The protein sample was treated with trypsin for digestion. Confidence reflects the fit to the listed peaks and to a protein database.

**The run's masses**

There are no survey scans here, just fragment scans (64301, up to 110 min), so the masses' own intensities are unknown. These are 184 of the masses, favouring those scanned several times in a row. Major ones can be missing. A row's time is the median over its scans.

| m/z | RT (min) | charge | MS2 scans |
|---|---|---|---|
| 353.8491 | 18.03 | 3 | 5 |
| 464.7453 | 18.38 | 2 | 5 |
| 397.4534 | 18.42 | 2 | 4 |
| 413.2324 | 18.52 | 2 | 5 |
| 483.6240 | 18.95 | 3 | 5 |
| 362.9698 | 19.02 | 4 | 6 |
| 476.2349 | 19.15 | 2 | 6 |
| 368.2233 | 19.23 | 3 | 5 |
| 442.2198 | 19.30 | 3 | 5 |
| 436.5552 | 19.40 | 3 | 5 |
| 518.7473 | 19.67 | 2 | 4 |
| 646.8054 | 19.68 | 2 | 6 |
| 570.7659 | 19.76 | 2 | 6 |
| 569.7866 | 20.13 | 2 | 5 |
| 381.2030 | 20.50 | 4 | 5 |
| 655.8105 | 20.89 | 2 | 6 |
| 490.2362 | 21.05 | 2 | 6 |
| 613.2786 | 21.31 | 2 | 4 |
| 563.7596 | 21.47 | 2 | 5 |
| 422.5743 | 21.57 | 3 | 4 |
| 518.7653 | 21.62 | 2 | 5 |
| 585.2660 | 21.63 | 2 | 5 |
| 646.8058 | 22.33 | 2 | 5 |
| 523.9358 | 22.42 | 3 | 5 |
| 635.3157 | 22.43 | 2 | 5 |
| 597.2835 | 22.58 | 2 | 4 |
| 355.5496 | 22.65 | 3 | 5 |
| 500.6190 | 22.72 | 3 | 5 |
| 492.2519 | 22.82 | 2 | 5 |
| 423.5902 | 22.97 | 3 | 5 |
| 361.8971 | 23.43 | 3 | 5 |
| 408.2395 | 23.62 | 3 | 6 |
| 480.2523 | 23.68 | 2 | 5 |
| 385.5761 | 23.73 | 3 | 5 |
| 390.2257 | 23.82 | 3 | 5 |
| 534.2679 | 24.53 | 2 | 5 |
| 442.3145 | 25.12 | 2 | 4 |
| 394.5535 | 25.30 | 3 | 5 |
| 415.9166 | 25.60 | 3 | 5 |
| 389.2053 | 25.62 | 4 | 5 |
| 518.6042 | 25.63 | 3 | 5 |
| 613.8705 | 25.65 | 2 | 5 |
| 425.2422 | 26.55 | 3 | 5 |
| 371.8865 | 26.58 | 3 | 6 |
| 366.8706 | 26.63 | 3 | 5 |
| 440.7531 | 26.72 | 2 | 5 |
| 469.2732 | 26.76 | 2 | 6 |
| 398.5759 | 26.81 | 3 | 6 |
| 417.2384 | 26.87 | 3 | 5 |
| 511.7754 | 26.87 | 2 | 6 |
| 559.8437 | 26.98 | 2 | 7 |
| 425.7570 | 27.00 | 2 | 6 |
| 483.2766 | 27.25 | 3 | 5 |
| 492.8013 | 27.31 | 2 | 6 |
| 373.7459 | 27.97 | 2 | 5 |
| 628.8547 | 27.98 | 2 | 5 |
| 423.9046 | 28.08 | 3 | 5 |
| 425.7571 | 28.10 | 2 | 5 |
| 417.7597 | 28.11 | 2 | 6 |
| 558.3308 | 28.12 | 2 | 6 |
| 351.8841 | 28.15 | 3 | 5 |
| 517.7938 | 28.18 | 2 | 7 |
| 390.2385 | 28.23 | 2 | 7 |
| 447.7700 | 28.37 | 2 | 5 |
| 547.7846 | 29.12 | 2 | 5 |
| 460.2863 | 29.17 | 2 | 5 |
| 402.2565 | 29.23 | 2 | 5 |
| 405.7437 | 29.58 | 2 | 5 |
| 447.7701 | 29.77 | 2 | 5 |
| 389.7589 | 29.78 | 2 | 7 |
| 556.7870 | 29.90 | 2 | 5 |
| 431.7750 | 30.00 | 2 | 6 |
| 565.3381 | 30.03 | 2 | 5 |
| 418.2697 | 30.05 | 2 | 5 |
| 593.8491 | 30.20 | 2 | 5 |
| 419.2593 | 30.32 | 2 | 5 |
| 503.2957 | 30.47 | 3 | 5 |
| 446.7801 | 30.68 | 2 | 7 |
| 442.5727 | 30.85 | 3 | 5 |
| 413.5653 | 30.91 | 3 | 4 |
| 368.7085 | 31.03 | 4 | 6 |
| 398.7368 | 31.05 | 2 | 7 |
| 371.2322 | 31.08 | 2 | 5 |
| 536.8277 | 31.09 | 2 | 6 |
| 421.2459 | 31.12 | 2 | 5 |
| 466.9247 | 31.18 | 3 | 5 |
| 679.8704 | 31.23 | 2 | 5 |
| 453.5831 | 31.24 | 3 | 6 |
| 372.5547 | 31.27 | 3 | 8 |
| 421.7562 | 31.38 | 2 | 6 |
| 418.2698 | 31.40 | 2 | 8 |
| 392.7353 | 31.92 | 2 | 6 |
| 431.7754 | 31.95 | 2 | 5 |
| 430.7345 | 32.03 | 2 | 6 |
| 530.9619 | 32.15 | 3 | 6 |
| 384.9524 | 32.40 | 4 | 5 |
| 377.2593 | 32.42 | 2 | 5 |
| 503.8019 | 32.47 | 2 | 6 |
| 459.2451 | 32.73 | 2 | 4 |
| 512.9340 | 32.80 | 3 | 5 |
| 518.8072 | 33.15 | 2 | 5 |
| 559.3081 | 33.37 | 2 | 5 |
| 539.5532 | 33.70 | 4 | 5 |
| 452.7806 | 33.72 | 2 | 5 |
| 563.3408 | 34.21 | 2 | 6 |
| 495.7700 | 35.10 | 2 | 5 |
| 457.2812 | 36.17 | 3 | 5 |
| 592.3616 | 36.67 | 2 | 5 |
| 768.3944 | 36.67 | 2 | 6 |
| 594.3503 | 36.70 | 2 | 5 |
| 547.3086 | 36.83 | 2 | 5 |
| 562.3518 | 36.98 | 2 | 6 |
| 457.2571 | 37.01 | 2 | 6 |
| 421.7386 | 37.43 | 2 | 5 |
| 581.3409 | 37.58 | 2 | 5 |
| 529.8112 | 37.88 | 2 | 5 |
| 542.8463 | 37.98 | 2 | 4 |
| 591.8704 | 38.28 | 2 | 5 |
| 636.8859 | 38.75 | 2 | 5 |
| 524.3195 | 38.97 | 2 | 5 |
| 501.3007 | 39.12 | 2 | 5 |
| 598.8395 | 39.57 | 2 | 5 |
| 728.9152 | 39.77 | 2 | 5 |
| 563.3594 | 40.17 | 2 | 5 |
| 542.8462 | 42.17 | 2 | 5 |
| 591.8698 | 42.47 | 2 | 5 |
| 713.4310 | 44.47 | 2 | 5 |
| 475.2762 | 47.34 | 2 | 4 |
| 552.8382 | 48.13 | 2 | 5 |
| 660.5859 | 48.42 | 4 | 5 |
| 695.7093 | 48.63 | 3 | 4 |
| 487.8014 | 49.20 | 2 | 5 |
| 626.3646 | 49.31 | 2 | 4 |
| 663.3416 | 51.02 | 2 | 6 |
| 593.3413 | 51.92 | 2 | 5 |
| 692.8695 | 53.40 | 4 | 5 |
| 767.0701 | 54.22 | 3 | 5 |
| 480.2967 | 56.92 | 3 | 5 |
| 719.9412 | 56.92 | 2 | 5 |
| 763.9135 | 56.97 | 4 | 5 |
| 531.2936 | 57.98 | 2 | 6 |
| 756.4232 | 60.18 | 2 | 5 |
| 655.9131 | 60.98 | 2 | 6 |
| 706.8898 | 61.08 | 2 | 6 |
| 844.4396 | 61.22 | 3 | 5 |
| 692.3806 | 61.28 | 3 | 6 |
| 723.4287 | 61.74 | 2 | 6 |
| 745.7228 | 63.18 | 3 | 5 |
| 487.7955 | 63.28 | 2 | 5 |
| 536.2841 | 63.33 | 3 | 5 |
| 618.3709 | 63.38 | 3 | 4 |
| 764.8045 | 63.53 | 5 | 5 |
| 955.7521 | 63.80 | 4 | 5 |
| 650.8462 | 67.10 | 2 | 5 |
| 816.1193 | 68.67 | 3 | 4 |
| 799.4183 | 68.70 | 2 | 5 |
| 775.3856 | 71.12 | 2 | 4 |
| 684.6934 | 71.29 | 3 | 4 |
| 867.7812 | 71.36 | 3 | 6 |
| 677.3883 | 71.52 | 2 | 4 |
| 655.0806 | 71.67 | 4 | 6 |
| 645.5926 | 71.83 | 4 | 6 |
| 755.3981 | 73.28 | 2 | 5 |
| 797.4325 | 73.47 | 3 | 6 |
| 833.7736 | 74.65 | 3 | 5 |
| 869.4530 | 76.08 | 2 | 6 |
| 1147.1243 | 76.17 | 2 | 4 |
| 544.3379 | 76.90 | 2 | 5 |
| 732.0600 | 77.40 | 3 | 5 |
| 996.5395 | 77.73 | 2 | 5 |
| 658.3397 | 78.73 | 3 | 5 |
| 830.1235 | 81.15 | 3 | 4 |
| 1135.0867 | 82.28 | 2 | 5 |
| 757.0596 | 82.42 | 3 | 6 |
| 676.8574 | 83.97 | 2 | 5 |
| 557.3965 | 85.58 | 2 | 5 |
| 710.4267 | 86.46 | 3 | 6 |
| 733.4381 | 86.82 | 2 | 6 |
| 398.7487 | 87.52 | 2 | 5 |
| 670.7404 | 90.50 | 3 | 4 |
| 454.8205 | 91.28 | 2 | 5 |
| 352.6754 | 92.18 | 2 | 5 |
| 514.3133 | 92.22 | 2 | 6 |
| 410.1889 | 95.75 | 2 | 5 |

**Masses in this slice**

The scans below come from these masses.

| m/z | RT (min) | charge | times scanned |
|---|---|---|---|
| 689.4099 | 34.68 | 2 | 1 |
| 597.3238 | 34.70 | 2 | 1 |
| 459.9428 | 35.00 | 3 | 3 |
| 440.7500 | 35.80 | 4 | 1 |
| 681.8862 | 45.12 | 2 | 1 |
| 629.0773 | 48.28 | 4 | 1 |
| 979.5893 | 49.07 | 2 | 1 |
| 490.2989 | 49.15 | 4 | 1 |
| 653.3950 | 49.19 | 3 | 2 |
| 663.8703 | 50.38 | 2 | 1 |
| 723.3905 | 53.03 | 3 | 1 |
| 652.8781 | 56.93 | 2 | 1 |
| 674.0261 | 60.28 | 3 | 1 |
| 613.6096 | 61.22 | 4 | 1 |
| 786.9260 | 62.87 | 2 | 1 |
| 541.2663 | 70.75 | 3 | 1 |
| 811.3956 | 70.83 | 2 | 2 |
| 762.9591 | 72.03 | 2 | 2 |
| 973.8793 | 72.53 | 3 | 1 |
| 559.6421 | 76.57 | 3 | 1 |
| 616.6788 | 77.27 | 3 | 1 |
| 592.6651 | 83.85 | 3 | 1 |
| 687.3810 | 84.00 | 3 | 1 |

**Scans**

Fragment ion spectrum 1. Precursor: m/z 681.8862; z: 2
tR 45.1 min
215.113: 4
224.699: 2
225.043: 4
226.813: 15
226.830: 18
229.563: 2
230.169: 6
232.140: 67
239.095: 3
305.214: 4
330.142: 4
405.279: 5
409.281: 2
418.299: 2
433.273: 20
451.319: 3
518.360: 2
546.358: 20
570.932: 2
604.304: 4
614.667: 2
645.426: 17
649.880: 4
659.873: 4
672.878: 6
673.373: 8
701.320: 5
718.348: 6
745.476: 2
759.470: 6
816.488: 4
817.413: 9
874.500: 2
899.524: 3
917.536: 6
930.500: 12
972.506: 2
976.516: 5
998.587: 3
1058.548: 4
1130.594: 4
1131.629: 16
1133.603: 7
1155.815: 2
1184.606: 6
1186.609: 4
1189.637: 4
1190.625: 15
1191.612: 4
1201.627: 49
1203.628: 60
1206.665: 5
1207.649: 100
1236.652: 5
Candidate: [+304.2071]-QLVNGTVDGR
Estimated probability: 99%
Assigned peaks: 215.113 is y2-NH3 | 232.140 is y2 | 305.214 is whole tag | 330.142 is y3-NH3 | 405.279 is a1 | 433.273 is b1 | 518.360 is a2 | 546.358 is b2 | 604.304 is y6 | 645.426 is b3 | 672.878 is precursor-H2O++ | 673.373 is precursor-NH3++ | 701.320 is y7-NH3 | 718.348 is y7 | 759.470 is b4 | 816.488 is b5 | 817.413 is y8 | 899.524 is b6-H2O | 917.536 is b6 | 930.500 is y9 | 998.587 is b7-H2O | 1131.629 is b8

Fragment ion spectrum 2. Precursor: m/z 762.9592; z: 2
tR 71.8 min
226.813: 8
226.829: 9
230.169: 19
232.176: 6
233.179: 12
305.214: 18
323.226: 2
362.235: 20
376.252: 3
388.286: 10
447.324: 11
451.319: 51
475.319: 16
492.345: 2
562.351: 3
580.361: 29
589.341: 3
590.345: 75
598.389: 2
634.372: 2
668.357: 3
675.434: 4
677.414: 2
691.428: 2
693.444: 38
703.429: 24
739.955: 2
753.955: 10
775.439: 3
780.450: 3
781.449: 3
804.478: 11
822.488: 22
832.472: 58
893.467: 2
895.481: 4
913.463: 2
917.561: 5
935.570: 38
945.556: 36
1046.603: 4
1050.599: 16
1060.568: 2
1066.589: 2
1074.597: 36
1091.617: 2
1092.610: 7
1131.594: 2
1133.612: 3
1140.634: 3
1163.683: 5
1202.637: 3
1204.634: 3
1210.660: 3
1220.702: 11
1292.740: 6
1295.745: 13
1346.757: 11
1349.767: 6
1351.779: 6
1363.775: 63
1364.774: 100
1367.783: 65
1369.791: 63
Candidate: [+304.2071]-GIDLELEK[+304.2071]
Estimated probability: 99%
Assigned peaks: 305.214 is whole tag | 362.235 is b1 | 447.324 is a2 | 451.319 is y1 | 475.319 is b2 | 562.351 is a3 | 580.361 is y2 | 590.345 is b3 | 675.434 is y3-H2O | 693.444 is y3 | 703.429 is b4 | 753.955 is precursor-H2O++ | 804.478 is y4-H2O | 822.488 is y4 | 832.472 is b5 | 917.561 is y5-H2O | 935.570 is y5 | 945.556 is b6 | 1046.603 is a7 | 1050.599 is y6 | 1074.597 is b7 | 1163.683 is y7

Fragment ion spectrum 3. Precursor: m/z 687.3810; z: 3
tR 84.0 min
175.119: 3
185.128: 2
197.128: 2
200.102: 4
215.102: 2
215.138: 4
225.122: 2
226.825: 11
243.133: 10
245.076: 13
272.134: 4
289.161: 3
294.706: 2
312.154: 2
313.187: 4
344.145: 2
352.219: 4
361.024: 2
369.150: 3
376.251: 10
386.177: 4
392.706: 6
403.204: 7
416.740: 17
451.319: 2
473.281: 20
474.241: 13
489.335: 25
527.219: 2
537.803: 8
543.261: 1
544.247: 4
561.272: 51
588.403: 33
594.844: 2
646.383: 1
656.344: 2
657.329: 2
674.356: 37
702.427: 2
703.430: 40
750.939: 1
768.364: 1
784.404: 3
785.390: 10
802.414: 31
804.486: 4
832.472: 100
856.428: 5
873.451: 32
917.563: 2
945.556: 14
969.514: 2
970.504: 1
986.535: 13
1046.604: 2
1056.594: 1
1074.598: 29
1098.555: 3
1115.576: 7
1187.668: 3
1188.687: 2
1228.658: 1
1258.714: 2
Candidate: [+304.2071]-ALVDELELAQLSANNR
Estimated probability: 99%
Assigned peaks: 175.119 is y1 | 185.128 is int LA | 200.102 is int AQ | 215.102 is int VD | 215.138 is int EL-CO | 225.122 is int EL-H2O | 243.133 is int EL | 245.076 is int DE | 272.134 is y2-NH3 | 289.161 is y2 | 313.187 is int LAQ | 344.145 is int VDE | 376.251 is b1 | 386.177 is y3-NH3 | 392.706 is y7-H2O++ | 403.204 is y3 | 474.241 is y4 | 489.335 is b2 | 543.261 is y5-H2O | 544.247 is y5-NH3 | 561.272 is y5 | 588.403 is b3 | 656.344 is y6-H2O | 657.329 is y6-NH3 | 674.356 is y6 | 703.430 is b4 | 784.404 is y7-H2O | 785.390 is y7-NH3 | 802.414 is y7 | 832.472 is b5 | 856.428 is y8-NH3 | 873.451 is y8 | 917.563 is a6 | 945.556 is b6 | 969.514 is y9-NH3 | 986.535 is y9 | 1046.604 is a7 | 1056.594 is b7-H2O | 1074.598 is b7 | 1098.555 is y10-NH3 | 1115.576 is y10 | 1228.658 is y11 | 1258.714 is b9

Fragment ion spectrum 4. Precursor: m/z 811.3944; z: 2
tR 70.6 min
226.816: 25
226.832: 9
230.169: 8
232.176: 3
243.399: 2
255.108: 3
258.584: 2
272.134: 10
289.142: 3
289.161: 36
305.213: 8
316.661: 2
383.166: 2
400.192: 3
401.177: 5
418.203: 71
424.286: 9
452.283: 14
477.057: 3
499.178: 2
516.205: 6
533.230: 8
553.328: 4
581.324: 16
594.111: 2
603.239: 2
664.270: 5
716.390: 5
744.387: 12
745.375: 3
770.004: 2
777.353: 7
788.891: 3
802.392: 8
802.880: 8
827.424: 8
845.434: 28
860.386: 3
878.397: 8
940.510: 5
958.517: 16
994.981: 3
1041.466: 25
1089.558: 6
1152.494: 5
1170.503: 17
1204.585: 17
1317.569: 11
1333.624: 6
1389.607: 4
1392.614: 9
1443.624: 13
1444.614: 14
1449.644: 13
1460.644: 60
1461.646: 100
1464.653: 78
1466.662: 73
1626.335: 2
Candidate: [+304.2071]-FEYTLMDENR
Estimated probability: 99%
Assigned peaks: 272.134 is y2-NH3 | 289.161 is y2 | 305.213 is whole tag | 400.192 is y3-H2O | 401.177 is y3-NH3 | 418.203 is y3 | 424.286 is a1 | 452.283 is b1 | 516.205 is y4-NH3 | 533.230 is y4 | 553.328 is a2 | 581.324 is b2 | 664.270 is y5 | 716.390 is a3 | 744.387 is b3 | 777.353 is y6 | 802.392 is precursor-H2O++ | 802.880 is precursor-NH3++ | 827.424 is b4-H2O | 845.434 is b4 | 860.386 is y7-H2O | 878.397 is y7 | 940.510 is b5-H2O | 958.517 is b5 | 1041.466 is y8 | 1089.558 is b6 | 1152.494 is y9-H2O | 1170.503 is y9 | 1204.585 is b7 | 1333.624 is b8

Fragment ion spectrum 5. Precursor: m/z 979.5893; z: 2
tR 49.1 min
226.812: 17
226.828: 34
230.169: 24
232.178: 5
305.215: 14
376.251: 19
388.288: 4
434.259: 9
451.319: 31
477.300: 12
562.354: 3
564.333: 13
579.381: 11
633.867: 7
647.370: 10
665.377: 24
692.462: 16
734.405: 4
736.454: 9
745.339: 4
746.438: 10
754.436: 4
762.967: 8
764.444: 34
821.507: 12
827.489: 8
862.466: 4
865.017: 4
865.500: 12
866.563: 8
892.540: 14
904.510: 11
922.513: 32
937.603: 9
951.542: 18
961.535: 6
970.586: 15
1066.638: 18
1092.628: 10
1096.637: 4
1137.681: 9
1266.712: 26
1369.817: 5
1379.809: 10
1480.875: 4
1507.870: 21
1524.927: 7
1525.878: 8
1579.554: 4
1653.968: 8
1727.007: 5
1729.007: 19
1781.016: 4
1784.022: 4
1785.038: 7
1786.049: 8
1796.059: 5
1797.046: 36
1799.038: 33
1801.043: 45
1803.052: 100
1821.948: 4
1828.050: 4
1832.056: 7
Candidate: [+304.2071]-EK[+304.2071]AEAELQK[+304.2071]
Estimated probability: 99%
Assigned peaks: 305.215 is whole tag | 434.259 is b1 | 451.319 is y1 | 562.354 is y2-NH3 | 579.381 is y2 | 633.867 is b6++ | 692.462 is y3 | 754.436 is b8++ | 762.967 is y8++ | 821.507 is y4 | 866.563 is b2 | 892.540 is y5 | 937.603 is b3 | 970.586 is precursor-H2O++ | 1066.638 is b4 | 1092.628 is y7 | 1137.681 is b5 | 1266.712 is b6 | 1379.809 is b7 | 1507.870 is b8 | 1524.927 is y8

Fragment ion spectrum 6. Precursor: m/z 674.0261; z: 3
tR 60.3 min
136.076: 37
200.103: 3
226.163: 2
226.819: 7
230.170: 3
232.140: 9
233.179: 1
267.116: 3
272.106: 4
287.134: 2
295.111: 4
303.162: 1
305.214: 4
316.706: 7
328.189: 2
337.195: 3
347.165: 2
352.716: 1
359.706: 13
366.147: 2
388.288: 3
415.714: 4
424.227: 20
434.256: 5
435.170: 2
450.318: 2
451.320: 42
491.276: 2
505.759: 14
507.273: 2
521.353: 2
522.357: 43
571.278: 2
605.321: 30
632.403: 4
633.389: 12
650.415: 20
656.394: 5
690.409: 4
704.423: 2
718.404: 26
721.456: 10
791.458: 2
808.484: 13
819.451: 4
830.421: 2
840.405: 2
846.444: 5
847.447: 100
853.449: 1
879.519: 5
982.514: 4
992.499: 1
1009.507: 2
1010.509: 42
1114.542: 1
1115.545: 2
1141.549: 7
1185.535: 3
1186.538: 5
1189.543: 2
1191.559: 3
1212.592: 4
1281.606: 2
Candidate: [+304.2071]-EGNLEYMASAQAK[+304.2071]
Estimated probability: 99%
Assigned peaks: 136.076 is Imm-Y | 200.103 is int AQ | 226.163 is y1++ | 267.116 is int YM-CO | 287.134 is int SAQ | 295.111 is int YM | 305.214 is whole tag | 352.716 is y4-NH3++ | 366.147 is int YMA | 434.256 is b1 | 451.320 is y1 | 491.276 is b2 | 522.357 is y2 | 605.321 is b3 | 632.403 is y3-H2O | 633.389 is y3-NH3 | 650.415 is y3 | 690.409 is a4 | 704.423 is y4-NH3 | 718.404 is b4 | 721.456 is y4 | 791.458 is y5-NH3 | 808.484 is y5 | 819.451 is a5 | 830.421 is b5-NH3 | 847.447 is b5 | 879.519 is y6 | 982.514 is a6 | 992.499 is b6-H2O | 1010.509 is b6 | 1141.549 is b7 | 1212.592 is b8 | 1281.606 is b9-H2O

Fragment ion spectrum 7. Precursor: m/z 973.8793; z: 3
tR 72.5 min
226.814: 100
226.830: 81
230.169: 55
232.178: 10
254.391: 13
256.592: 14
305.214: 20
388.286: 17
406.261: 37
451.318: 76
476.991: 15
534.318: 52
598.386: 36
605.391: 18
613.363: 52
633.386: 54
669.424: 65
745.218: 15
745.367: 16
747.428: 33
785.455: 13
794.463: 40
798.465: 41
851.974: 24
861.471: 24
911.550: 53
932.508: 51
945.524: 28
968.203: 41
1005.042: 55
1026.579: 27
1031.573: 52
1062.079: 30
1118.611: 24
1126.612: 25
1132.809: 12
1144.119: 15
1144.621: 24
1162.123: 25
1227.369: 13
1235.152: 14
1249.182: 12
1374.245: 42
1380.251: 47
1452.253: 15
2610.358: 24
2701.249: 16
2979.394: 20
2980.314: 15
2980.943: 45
Candidate: [+304.2071]-TQVNNAVSVDEK[+304.2071]DIEAFK[+304.2071]
Estimated probability: 99%
Assigned peaks: 305.214 is whole tag | 406.261 is b1 | 451.318 is y1 | 534.318 is b2 | 598.386 is y2 | 605.391 is a3 | 633.386 is b3 | 669.424 is y3 | 747.428 is b4 | 785.455 is y8-H2O++ | 794.463 is y8++ | 798.465 is y4 | 851.974 is y9++ | 861.471 is b5 | 911.550 is y5 | 932.508 is b6 | 968.203 is precursor-NH3+++ | 1005.042 is b13++ | 1026.579 is y6 | 1031.573 is b7 | 1118.611 is b8 | 1144.119 is y15++ | 1144.621 is y15++ isotope | 1235.152 is b17++ | 1249.182 is y17-NH3++

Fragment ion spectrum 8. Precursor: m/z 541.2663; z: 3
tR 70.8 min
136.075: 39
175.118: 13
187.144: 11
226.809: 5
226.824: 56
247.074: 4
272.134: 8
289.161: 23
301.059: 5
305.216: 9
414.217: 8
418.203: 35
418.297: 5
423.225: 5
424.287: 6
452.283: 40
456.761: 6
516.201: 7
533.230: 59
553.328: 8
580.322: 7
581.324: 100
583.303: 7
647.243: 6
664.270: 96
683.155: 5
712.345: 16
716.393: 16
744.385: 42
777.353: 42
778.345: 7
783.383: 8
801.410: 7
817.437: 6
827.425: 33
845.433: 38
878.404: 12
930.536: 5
Same neutral mass as scan 4, at another charge and at about the same time. The peaks in common include scan 4's b3, b4, y2, y3, y4, y5, y6 and y7.
Candidate: [+304.2071]-FEYTLMDENR
Estimated probability: 99%
Assigned peaks: 136.075 is Imm-Y | 175.118 is y1 | 247.074 is int MD | 272.134 is y2-NH3 | 289.161 is y2 | 305.216 is whole tag | 418.203 is y3 | 424.287 is a1 | 452.283 is b1 | 516.201 is y4-NH3 | 533.230 is y4 | 553.328 is a2 | 581.324 is b2 | 647.243 is y5-NH3 | 664.270 is y5 | 716.393 is a3 | 744.385 is b3 | 777.353 is y6 | 817.437 is a4 | 827.425 is b4-H2O | 845.433 is b4 | 878.404 is y7

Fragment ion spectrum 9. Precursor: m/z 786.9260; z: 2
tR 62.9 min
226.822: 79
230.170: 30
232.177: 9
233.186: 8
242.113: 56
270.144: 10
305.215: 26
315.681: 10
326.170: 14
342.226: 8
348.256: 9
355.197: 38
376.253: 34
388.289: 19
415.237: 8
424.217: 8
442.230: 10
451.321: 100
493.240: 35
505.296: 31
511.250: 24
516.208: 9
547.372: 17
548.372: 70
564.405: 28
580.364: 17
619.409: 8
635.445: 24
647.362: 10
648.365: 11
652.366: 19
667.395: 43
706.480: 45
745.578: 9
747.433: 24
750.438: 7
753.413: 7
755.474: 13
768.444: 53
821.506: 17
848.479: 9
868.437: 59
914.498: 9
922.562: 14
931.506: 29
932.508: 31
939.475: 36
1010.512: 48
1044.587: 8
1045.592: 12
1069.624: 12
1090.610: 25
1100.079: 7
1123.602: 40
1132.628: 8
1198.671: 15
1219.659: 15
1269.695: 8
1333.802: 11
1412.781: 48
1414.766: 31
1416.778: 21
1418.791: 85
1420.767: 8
Candidate: unknown

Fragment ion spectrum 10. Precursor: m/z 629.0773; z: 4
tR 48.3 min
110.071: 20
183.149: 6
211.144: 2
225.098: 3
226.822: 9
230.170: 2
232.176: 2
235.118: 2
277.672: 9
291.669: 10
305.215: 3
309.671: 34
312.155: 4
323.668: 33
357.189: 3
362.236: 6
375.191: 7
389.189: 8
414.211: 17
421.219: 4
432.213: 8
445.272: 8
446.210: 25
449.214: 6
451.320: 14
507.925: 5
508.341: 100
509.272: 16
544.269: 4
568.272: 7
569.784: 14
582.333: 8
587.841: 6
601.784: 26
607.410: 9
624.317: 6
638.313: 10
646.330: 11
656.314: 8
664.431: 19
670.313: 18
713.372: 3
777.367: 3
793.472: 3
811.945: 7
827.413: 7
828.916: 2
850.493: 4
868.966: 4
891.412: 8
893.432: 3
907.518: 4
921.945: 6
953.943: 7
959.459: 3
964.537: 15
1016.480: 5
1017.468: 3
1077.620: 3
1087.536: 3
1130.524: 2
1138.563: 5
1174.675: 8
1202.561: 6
Candidate: [+304.2071]-GM[+15.9949]HMNPVDHPLGGGEGVGK[+304.2071]
Estimated probability: 99%
Assigned peaks: 110.071 is Imm-H | 183.149 is int PL-CO | 211.144 is int PL | 235.118 is int HP | 305.215 is whole tag | 312.155 is int PVD | 323.668 is b3++ | 362.236 is b1 | 389.189 is b4++ | 445.272 is b2-CH4SO | 446.210 is b5++ | 449.214 is int PVDH | 451.320 is y1 | 508.341 is y2 | 509.272 is b2 | 544.269 is b7++ | 582.333 is b3-CH4SO | 587.841 is y10++ | 601.784 is b8++ | 607.410 is y3 | 646.330 is b3 | 664.431 is y4 | 670.313 is b9++ | 713.372 is b4-CH4SO | 777.367 is b4 | 793.472 is y5 | 811.945 is y14++ | 827.413 is b5-CH4SO | 850.493 is y6 | 868.966 is y15++ | 891.412 is b5 | 907.518 is y7 | 953.943 is b16++ | 964.537 is y8 | 1077.620 is y9 | 1087.536 is b7 | 1138.563 is b8-CH4SO | 1174.675 is y10 | 1202.561 is b8

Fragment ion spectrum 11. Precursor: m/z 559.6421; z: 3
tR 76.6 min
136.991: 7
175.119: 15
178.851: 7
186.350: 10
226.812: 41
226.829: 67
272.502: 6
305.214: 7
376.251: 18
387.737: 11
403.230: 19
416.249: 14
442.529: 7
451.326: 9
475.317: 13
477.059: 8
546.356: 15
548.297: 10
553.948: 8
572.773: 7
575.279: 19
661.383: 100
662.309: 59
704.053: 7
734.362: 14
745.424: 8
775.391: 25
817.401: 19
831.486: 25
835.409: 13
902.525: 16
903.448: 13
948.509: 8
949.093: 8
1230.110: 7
Candidate: [+304.2071]-AVADLGALSGDLDR
Estimated probability: 99%
Assigned peaks: 175.119 is y1 | 305.214 is whole tag | 376.251 is b1 | 403.230 is y3 | 475.317 is b2 | 546.356 is b3 | 575.279 is y5 | 661.383 is b4 | 662.309 is y6 | 775.391 is y7 | 831.486 is b6 | 902.525 is b7 | 903.448 is y9

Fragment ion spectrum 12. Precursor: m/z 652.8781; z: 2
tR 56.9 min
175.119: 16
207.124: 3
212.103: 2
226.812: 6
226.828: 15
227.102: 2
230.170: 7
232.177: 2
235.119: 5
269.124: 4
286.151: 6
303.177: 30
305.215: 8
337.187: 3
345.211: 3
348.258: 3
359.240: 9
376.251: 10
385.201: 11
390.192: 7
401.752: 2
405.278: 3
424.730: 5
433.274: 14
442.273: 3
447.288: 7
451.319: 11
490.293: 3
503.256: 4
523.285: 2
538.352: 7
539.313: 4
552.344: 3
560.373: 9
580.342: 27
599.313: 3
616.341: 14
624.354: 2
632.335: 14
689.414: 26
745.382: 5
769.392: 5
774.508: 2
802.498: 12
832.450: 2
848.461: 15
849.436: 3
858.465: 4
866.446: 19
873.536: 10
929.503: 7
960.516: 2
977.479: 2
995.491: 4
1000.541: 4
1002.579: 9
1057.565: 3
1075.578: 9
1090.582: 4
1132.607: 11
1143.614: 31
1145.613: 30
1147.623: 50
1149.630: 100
Candidate: [+304.2071]-AALELAEQR
Estimated probability: 99%
Assigned peaks: 175.119 is y1 | 286.151 is y2-NH3 | 303.177 is y2 | 305.215 is whole tag | 348.258 is a1 | 376.251 is b1 | 447.288 is b2 | 503.256 is y4 | 560.373 is b3 | 599.313 is y5-NH3 | 616.341 is y5 | 689.414 is b4 | 745.382 is y6 | 774.508 is a5 | 802.498 is b5 | 858.465 is y7 | 873.536 is b6 | 929.503 is y8 | 1002.579 is b7
Another precursor seems to contribute: [+304.2071]-QFPNGIEPHGTDALR (3+, m/z 652.68): 359.240 is y3 | 580.342 is b2 | 632.335 is y6 | 769.392 is y7 | 848.461 is b5 | 866.446 is y8 | 995.491 is y9 | 1090.582 is b7

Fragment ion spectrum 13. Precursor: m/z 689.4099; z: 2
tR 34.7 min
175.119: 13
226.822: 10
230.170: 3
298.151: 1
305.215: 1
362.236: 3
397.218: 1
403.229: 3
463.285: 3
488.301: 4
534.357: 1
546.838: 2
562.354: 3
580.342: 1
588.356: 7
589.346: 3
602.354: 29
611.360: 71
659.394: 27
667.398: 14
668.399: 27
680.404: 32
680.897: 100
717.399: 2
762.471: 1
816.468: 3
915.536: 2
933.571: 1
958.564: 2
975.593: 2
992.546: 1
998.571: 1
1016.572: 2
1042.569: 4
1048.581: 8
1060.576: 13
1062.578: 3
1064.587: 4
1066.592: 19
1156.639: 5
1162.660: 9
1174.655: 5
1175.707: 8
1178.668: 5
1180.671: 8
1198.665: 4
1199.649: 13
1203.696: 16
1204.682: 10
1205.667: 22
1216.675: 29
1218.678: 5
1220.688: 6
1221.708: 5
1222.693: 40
Candidate: [+304.2071]-GTVVTGRVER
Estimated probability: 99%
Assigned peaks: 175.119 is y1 | 305.215 is whole tag | 362.236 is b1 | 403.229 is y3 | 463.285 is b2 | 488.301 is b7++ | 534.357 is a3 | 562.354 is b3 | 602.354 is b9++ | 680.404 is precursor-H2O++ | 680.897 is precursor-NH3++ | 717.399 is y6 | 762.471 is b5 | 816.468 is y7 | 915.536 is y8 | 958.564 is b7-NH3 | 975.593 is b7 | 998.571 is y9-H2O | 1016.572 is y9 | 1175.707 is a9 | 1203.696 is b9

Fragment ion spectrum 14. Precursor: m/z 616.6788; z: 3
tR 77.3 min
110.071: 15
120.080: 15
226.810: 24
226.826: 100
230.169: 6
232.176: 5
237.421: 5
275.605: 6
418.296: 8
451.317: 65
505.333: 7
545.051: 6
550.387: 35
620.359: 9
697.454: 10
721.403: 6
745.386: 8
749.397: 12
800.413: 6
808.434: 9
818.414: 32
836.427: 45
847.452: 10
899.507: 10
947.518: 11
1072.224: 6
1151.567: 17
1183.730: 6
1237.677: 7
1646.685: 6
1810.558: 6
Candidate: [+304.2071]-ISDQ[+0.9840]SISDFVK[+304.2071]
Estimated probability: 99%
Assigned peaks: 120.080 is Imm-F | 418.296 is b1 | 451.317 is y1 | 505.333 is b2 | 550.387 is y2 | 620.359 is b3 | 697.454 is y3 | 721.403 is a4 | 749.397 is b4 | 808.434 is a5 | 818.414 is b5-H2O | 836.427 is b5 | 899.507 is y5 | 1151.567 is b8

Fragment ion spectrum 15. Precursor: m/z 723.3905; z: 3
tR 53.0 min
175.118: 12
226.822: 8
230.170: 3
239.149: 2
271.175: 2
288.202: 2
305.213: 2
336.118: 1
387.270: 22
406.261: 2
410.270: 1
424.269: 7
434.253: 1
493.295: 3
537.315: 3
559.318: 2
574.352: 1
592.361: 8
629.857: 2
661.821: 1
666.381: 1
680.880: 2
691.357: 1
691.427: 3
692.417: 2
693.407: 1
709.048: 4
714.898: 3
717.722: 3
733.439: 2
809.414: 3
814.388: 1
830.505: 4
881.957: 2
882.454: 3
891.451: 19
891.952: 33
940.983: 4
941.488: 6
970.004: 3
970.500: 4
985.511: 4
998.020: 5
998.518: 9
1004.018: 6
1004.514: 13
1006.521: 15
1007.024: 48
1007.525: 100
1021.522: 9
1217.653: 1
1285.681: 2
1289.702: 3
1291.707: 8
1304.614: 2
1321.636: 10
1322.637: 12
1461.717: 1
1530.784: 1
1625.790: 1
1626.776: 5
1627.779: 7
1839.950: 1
Candidate: [+304.2071]-TSVVRPEANTSYGDVIR
Estimated probability: 99%
Assigned peaks: 175.118 is y1 | 271.175 is y2-NH3 | 288.202 is y2 | 305.213 is whole tag | 336.118 is int YGD | 387.270 is y3 | 406.261 is b1 | 424.269 is b5++ | 493.295 is b2 | 537.315 is b7++ | 559.318 is y5 | 574.352 is b3-H2O | 592.361 is b3 | 629.857 is b9++ | 691.427 is b4 | 717.722 is precursor-NH3+++ | 809.414 is y7 | 830.505 is b5-NH3 | 881.957 is y16++ | 882.454 is b14-H2O++ | 891.451 is b14++ | 891.952 is b14++ isotope | 940.983 is b15++ | 941.488 is b15++ isotope | 1304.614 is y12-NH3 | 1321.636 is y12 | 1322.637 is y12 isotope

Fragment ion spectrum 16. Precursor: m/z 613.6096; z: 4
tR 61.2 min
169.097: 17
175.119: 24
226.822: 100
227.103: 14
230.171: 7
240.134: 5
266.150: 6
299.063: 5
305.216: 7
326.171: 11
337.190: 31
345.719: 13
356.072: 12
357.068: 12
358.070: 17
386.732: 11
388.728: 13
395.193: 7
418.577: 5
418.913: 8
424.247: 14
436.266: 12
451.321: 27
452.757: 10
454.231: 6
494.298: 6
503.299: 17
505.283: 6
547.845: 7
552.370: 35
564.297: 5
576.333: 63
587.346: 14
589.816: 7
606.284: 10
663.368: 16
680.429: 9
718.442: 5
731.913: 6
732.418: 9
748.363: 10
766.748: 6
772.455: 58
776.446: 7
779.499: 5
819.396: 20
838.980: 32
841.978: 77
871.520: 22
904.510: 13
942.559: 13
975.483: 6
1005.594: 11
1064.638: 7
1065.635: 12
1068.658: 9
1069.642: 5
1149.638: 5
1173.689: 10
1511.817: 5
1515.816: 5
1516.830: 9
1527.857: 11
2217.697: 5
Candidate: [+304.2071]-EAAPVVAPAPAPAPEVQTK[+304.2071]
Estimated probability: 99%
Assigned peaks: 240.134 is int AAP | 266.150 is int PAP | 305.216 is whole tag | 326.171 is int PEV | 337.190 is int APAP | 395.193 is int PAPE | 451.321 is y1 | 454.231 is int PEVQ | 494.298 is y6-H2O++ | 503.299 is y6++ | 505.283 is int PAPAPA | 552.370 is y2 | 576.333 is b3 | 587.346 is y8++ | 680.429 is y3 | 772.455 is b5 | 779.499 is y4 | 871.520 is b6 | 942.559 is b7 | 1005.594 is y6 | 1173.689 is y8

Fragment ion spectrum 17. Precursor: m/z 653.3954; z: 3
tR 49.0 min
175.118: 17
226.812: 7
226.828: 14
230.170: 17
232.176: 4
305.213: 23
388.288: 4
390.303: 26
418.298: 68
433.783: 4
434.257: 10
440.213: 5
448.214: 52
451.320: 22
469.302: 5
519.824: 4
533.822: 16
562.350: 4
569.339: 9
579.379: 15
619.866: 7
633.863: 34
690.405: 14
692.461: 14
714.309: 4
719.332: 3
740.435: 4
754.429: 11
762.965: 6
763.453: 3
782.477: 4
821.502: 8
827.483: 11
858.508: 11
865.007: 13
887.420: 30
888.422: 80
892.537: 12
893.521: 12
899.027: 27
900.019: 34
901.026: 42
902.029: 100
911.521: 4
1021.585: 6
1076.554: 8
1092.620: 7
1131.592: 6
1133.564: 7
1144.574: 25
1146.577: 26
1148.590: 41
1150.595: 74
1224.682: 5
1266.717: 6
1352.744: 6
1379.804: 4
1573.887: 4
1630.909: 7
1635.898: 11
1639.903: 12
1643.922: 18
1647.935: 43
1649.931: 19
Same neutral mass as scan 5, in a different charge state and at about the same time. Recurring here: that scan's b8++, y1, y2, y3, y4, y5, y7 and y8++.
Candidate: [+304.2071]-EK[+304.2071]AEAELQK[+304.2071]
Estimated probability: 99%
Assigned peaks: 305.213 is whole tag | 433.783 is b2++ | 434.257 is b1 | 451.320 is y1 | 469.302 is b3++ | 533.822 is b4++ | 562.350 is y2-NH3 | 569.339 is b5++ | 579.379 is y2 | 633.863 is b6++ | 690.405 is b7++ | 692.461 is y3 | 754.429 is b8++ | 762.965 is y8++ | 821.502 is y4 | 892.537 is y5 | 1021.585 is y6 | 1092.620 is y7 | 1266.717 is b6 | 1379.804 is b7

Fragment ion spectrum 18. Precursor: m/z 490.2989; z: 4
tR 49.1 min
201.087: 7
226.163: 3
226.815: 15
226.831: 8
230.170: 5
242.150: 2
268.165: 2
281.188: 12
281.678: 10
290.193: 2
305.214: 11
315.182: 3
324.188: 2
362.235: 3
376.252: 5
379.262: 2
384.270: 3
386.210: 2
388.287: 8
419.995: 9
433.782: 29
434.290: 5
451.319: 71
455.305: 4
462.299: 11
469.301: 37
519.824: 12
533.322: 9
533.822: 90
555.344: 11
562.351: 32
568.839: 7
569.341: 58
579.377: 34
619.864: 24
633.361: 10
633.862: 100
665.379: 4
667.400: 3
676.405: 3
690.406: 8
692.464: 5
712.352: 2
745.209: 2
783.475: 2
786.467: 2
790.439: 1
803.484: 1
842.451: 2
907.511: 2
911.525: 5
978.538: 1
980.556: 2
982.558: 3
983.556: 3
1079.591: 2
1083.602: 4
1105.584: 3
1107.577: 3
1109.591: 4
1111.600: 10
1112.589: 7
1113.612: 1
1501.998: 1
Same neutral mass as scan 17, at another charge and at about the same time. Shared peaks include that scan's b3++, b4++, b5++, b6++, b7++, y1, y2 and y3.
Candidate: [+304.2071]-EK[+304.2071]AEAELQK[+304.2071]
Estimated probability: 99%
Assigned peaks: 201.087 is int AE | 226.163 is y1++ | 242.150 is int LQ | 281.678 is y2-NH3++ | 290.193 is y2++ | 305.214 is whole tag | 433.782 is b2++ | 434.290 is y1-NH3 | 451.319 is y1 | 469.301 is b3++ | 533.822 is b4++ | 562.351 is y2-NH3 | 569.341 is b5++ | 579.377 is y2 | 633.862 is b6++ | 690.406 is b7++ | 692.464 is y3

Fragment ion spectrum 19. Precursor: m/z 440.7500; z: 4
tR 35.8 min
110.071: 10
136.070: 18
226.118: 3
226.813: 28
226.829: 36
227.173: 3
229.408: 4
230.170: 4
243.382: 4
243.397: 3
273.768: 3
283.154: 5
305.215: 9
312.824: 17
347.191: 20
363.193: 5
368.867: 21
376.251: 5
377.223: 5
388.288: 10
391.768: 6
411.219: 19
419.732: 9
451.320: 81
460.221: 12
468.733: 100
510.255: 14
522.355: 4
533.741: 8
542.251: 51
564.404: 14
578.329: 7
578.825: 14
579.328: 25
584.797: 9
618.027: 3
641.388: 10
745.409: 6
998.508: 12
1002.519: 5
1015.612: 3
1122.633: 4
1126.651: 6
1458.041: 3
Candidate: [+304.2071]-HHNQDM[+15.9949]IIK[+304.2071]
Estimated probability: 99%
Assigned peaks: 110.071 is Imm-H | 227.173 is int II | 305.215 is whole tag | 312.824 is b5+++ | 347.191 is b3++ | 411.219 is b4++ | 451.320 is y1 | 460.221 is b5-NH3++ | 468.733 is b5++ | 533.741 is b6-NH3++ | 542.251 is b6++ | 564.404 is y2 | 579.328 is b2

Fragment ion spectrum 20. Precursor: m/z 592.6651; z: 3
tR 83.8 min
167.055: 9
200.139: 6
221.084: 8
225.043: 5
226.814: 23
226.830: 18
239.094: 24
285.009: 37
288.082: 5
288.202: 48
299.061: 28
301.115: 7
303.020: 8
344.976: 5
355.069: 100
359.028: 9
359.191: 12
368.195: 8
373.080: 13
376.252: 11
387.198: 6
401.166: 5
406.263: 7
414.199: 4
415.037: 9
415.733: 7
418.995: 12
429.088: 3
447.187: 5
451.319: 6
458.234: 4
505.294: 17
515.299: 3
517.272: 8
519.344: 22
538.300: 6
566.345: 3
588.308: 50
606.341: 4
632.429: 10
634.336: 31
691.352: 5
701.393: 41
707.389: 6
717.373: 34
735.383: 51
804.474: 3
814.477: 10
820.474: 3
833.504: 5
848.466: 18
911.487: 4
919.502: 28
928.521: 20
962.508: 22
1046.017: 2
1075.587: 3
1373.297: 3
Candidate: [+304.2071]-AEETLNLIANDIR
Estimated probability: 80%
Alternatives: [+304.2071]-AEETLNLIANDLR 15%
Leucine and isoleucine cannot be told apart here.
Assigned peaks, taking the likeliest candidate: 288.202 is y2 | 301.115 is int AND | 376.252 is b1 | 414.199 is int IAND | 505.294 is b2 | 517.272 is y4 | 588.308 is y5 | 606.341 is a3 | 634.336 is b3 | 701.393 is y6 | 707.389 is a4 | 717.373 is b4-H2O | 735.383 is b4 | 814.477 is y7 | 820.474 is a5 | 848.466 is b5 | 911.487 is y8-NH3 | 928.521 is y8 | 962.508 is b6 | 1075.587 is b7

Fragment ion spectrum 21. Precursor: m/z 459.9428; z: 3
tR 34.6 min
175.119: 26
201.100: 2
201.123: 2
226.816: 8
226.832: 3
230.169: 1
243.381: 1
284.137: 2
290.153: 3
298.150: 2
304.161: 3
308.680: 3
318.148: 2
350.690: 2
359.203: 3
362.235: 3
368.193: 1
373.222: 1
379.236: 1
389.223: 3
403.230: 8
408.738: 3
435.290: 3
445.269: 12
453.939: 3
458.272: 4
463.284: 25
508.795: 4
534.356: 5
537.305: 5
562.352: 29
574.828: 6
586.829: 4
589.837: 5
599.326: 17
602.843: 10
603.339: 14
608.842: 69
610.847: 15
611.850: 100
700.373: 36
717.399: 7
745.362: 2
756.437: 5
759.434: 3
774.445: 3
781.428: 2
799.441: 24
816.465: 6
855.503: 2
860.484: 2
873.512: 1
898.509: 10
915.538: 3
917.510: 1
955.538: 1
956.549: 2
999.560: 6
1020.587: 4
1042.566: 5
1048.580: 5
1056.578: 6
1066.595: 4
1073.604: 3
Same neutral mass as scan 13, at another charge and at about the same time. The peaks in common include that scan's b1, b2, b3, y1, y3, y6, y7 and y8.
Candidate: [+304.2071]-GTVVTGRVER
Estimated probability: 99%
Assigned peaks: 175.119 is y1 | 201.123 is int TV | 304.161 is y2 | 308.680 is y5++ | 350.690 is y6-NH3++ | 359.203 is y6++ | 362.235 is b1 | 403.230 is y3 | 408.738 is y7++ | 435.290 is a2 | 445.269 is b2-H2O | 453.939 is precursor-H2O+++ | 458.272 is y8++ | 463.284 is b2 | 508.795 is y9++ | 534.356 is a3 | 562.352 is b3 | 599.326 is y5-NH3 | 700.373 is y6-NH3 | 717.399 is y6 | 799.441 is y7-NH3 | 816.465 is y7 | 898.509 is y8-NH3 | 915.538 is y8 | 999.560 is y9-NH3

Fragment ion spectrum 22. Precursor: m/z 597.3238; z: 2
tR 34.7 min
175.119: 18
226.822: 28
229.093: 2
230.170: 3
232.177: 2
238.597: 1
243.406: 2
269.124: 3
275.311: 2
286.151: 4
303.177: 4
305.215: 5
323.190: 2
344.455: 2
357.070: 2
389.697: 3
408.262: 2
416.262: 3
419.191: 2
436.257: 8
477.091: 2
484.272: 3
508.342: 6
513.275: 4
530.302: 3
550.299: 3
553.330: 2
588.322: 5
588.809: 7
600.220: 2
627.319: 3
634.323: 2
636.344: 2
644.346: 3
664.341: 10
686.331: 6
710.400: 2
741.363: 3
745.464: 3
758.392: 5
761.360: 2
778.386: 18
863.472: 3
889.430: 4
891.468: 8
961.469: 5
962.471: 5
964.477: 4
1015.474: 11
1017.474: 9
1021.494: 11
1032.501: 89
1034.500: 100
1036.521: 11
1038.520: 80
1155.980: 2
Candidate: [+304.2071]-MNNNLQR
Estimated probability: 99%
Assigned peaks: 175.119 is y1 | 286.151 is y2-NH3 | 303.177 is y2 | 305.215 is whole tag | 408.262 is a1 | 416.262 is y3 | 436.257 is b1 | 513.275 is y4-NH3 | 530.302 is y4 | 550.299 is b2 | 588.322 is precursor-H2O++ | 588.809 is precursor-NH3++ | 627.319 is y5-NH3 | 636.344 is a3 | 644.346 is y5 | 664.341 is b3 | 741.363 is y6-NH3 | 758.392 is y6 | 761.360 is b4-NH3 | 778.386 is b4 | 863.472 is a5 | 891.468 is b5

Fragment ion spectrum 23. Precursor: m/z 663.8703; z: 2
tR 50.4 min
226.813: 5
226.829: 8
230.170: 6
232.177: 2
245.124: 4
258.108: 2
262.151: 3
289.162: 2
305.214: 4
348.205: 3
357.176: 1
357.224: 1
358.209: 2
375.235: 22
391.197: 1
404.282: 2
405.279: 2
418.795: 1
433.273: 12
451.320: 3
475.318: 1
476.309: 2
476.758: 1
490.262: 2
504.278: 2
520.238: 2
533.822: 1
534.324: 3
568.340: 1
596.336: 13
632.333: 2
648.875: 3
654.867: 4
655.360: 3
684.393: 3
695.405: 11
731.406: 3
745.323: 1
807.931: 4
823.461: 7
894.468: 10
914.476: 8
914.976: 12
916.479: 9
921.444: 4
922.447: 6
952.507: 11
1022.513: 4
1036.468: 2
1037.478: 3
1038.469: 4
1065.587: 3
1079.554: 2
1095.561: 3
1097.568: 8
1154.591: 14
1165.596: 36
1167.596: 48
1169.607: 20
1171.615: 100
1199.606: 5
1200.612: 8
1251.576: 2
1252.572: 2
Candidate: [+304.2071]-QYVQELSR
Estimated probability: 99%
Assigned peaks: 245.124 is y2-NH3 | 262.151 is y2 | 305.214 is whole tag | 357.176 is int VQE | 357.224 is y3-H2O | 358.209 is y3-NH3 | 375.235 is y3 | 391.197 is int YVQ | 405.279 is a1 | 433.273 is b1 | 504.278 is y4 | 520.238 is int YVQE | 568.340 is a2 | 596.336 is b2 | 632.333 is y5 | 654.867 is precursor-H2O++ | 655.360 is precursor-NH3++ | 695.405 is b3 | 731.406 is y6 | 823.461 is b4 | 894.468 is y7 | 952.507 is b5 | 1065.587 is b6

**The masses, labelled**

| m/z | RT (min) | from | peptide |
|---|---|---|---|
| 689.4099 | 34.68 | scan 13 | [+304.2071]-GTVVTGRVER |
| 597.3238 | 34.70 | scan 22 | [+304.2071]-MNNNLQR |
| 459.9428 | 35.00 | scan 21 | [+304.2071]-GTVVTGRVER |
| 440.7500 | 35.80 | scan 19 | [+304.2071]-HHNQDM[+15.9949]IIK[+304.2071] |
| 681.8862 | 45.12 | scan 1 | [+304.2071]-QLVNGTVDGR |
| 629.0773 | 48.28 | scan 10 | [+304.2071]-GM[+15.9949]HMNPVDHPLGGGEGVGK[+304.2071] |
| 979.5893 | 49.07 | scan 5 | [+304.2071]-EK[+304.2071]AEAELQK[+304.2071] |
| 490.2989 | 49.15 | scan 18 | [+304.2071]-EK[+304.2071]AEAELQK[+304.2071] |
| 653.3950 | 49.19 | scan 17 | [+304.2071]-EK[+304.2071]AEAELQK[+304.2071] |
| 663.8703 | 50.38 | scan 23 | [+304.2071]-QYVQELSR |
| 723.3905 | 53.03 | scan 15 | [+304.2071]-TSVVRPEANTSYGDVIR |
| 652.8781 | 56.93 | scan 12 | [+304.2071]-AALELAEQR |
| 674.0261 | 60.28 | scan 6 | [+304.2071]-EGNLEYMASAQAK[+304.2071] |
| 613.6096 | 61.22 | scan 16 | [+304.2071]-EAAPVVAPAPAPAPEVQTK[+304.2071] |
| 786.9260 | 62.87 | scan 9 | no label |
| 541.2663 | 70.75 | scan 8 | [+304.2071]-FEYTLMDENR |
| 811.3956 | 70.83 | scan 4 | [+304.2071]-FEYTLMDENR |
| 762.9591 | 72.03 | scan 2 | [+304.2071]-GIDLELEK[+304.2071] |
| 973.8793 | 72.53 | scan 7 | [+304.2071]-TQVNNAVSVDEK[+304.2071]DIEAFK[+304.2071] |
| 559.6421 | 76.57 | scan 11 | [+304.2071]-AVADLGALSGDLDR |
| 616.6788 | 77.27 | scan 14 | [+304.2071]-ISDQ[+0.9840]SISDFVK[+304.2071] |
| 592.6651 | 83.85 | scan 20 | [+304.2071]-AEETLNLIANDIR (I or L uncertain) |
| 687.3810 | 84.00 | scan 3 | [+304.2071]-ALVDELELAQLSANNR |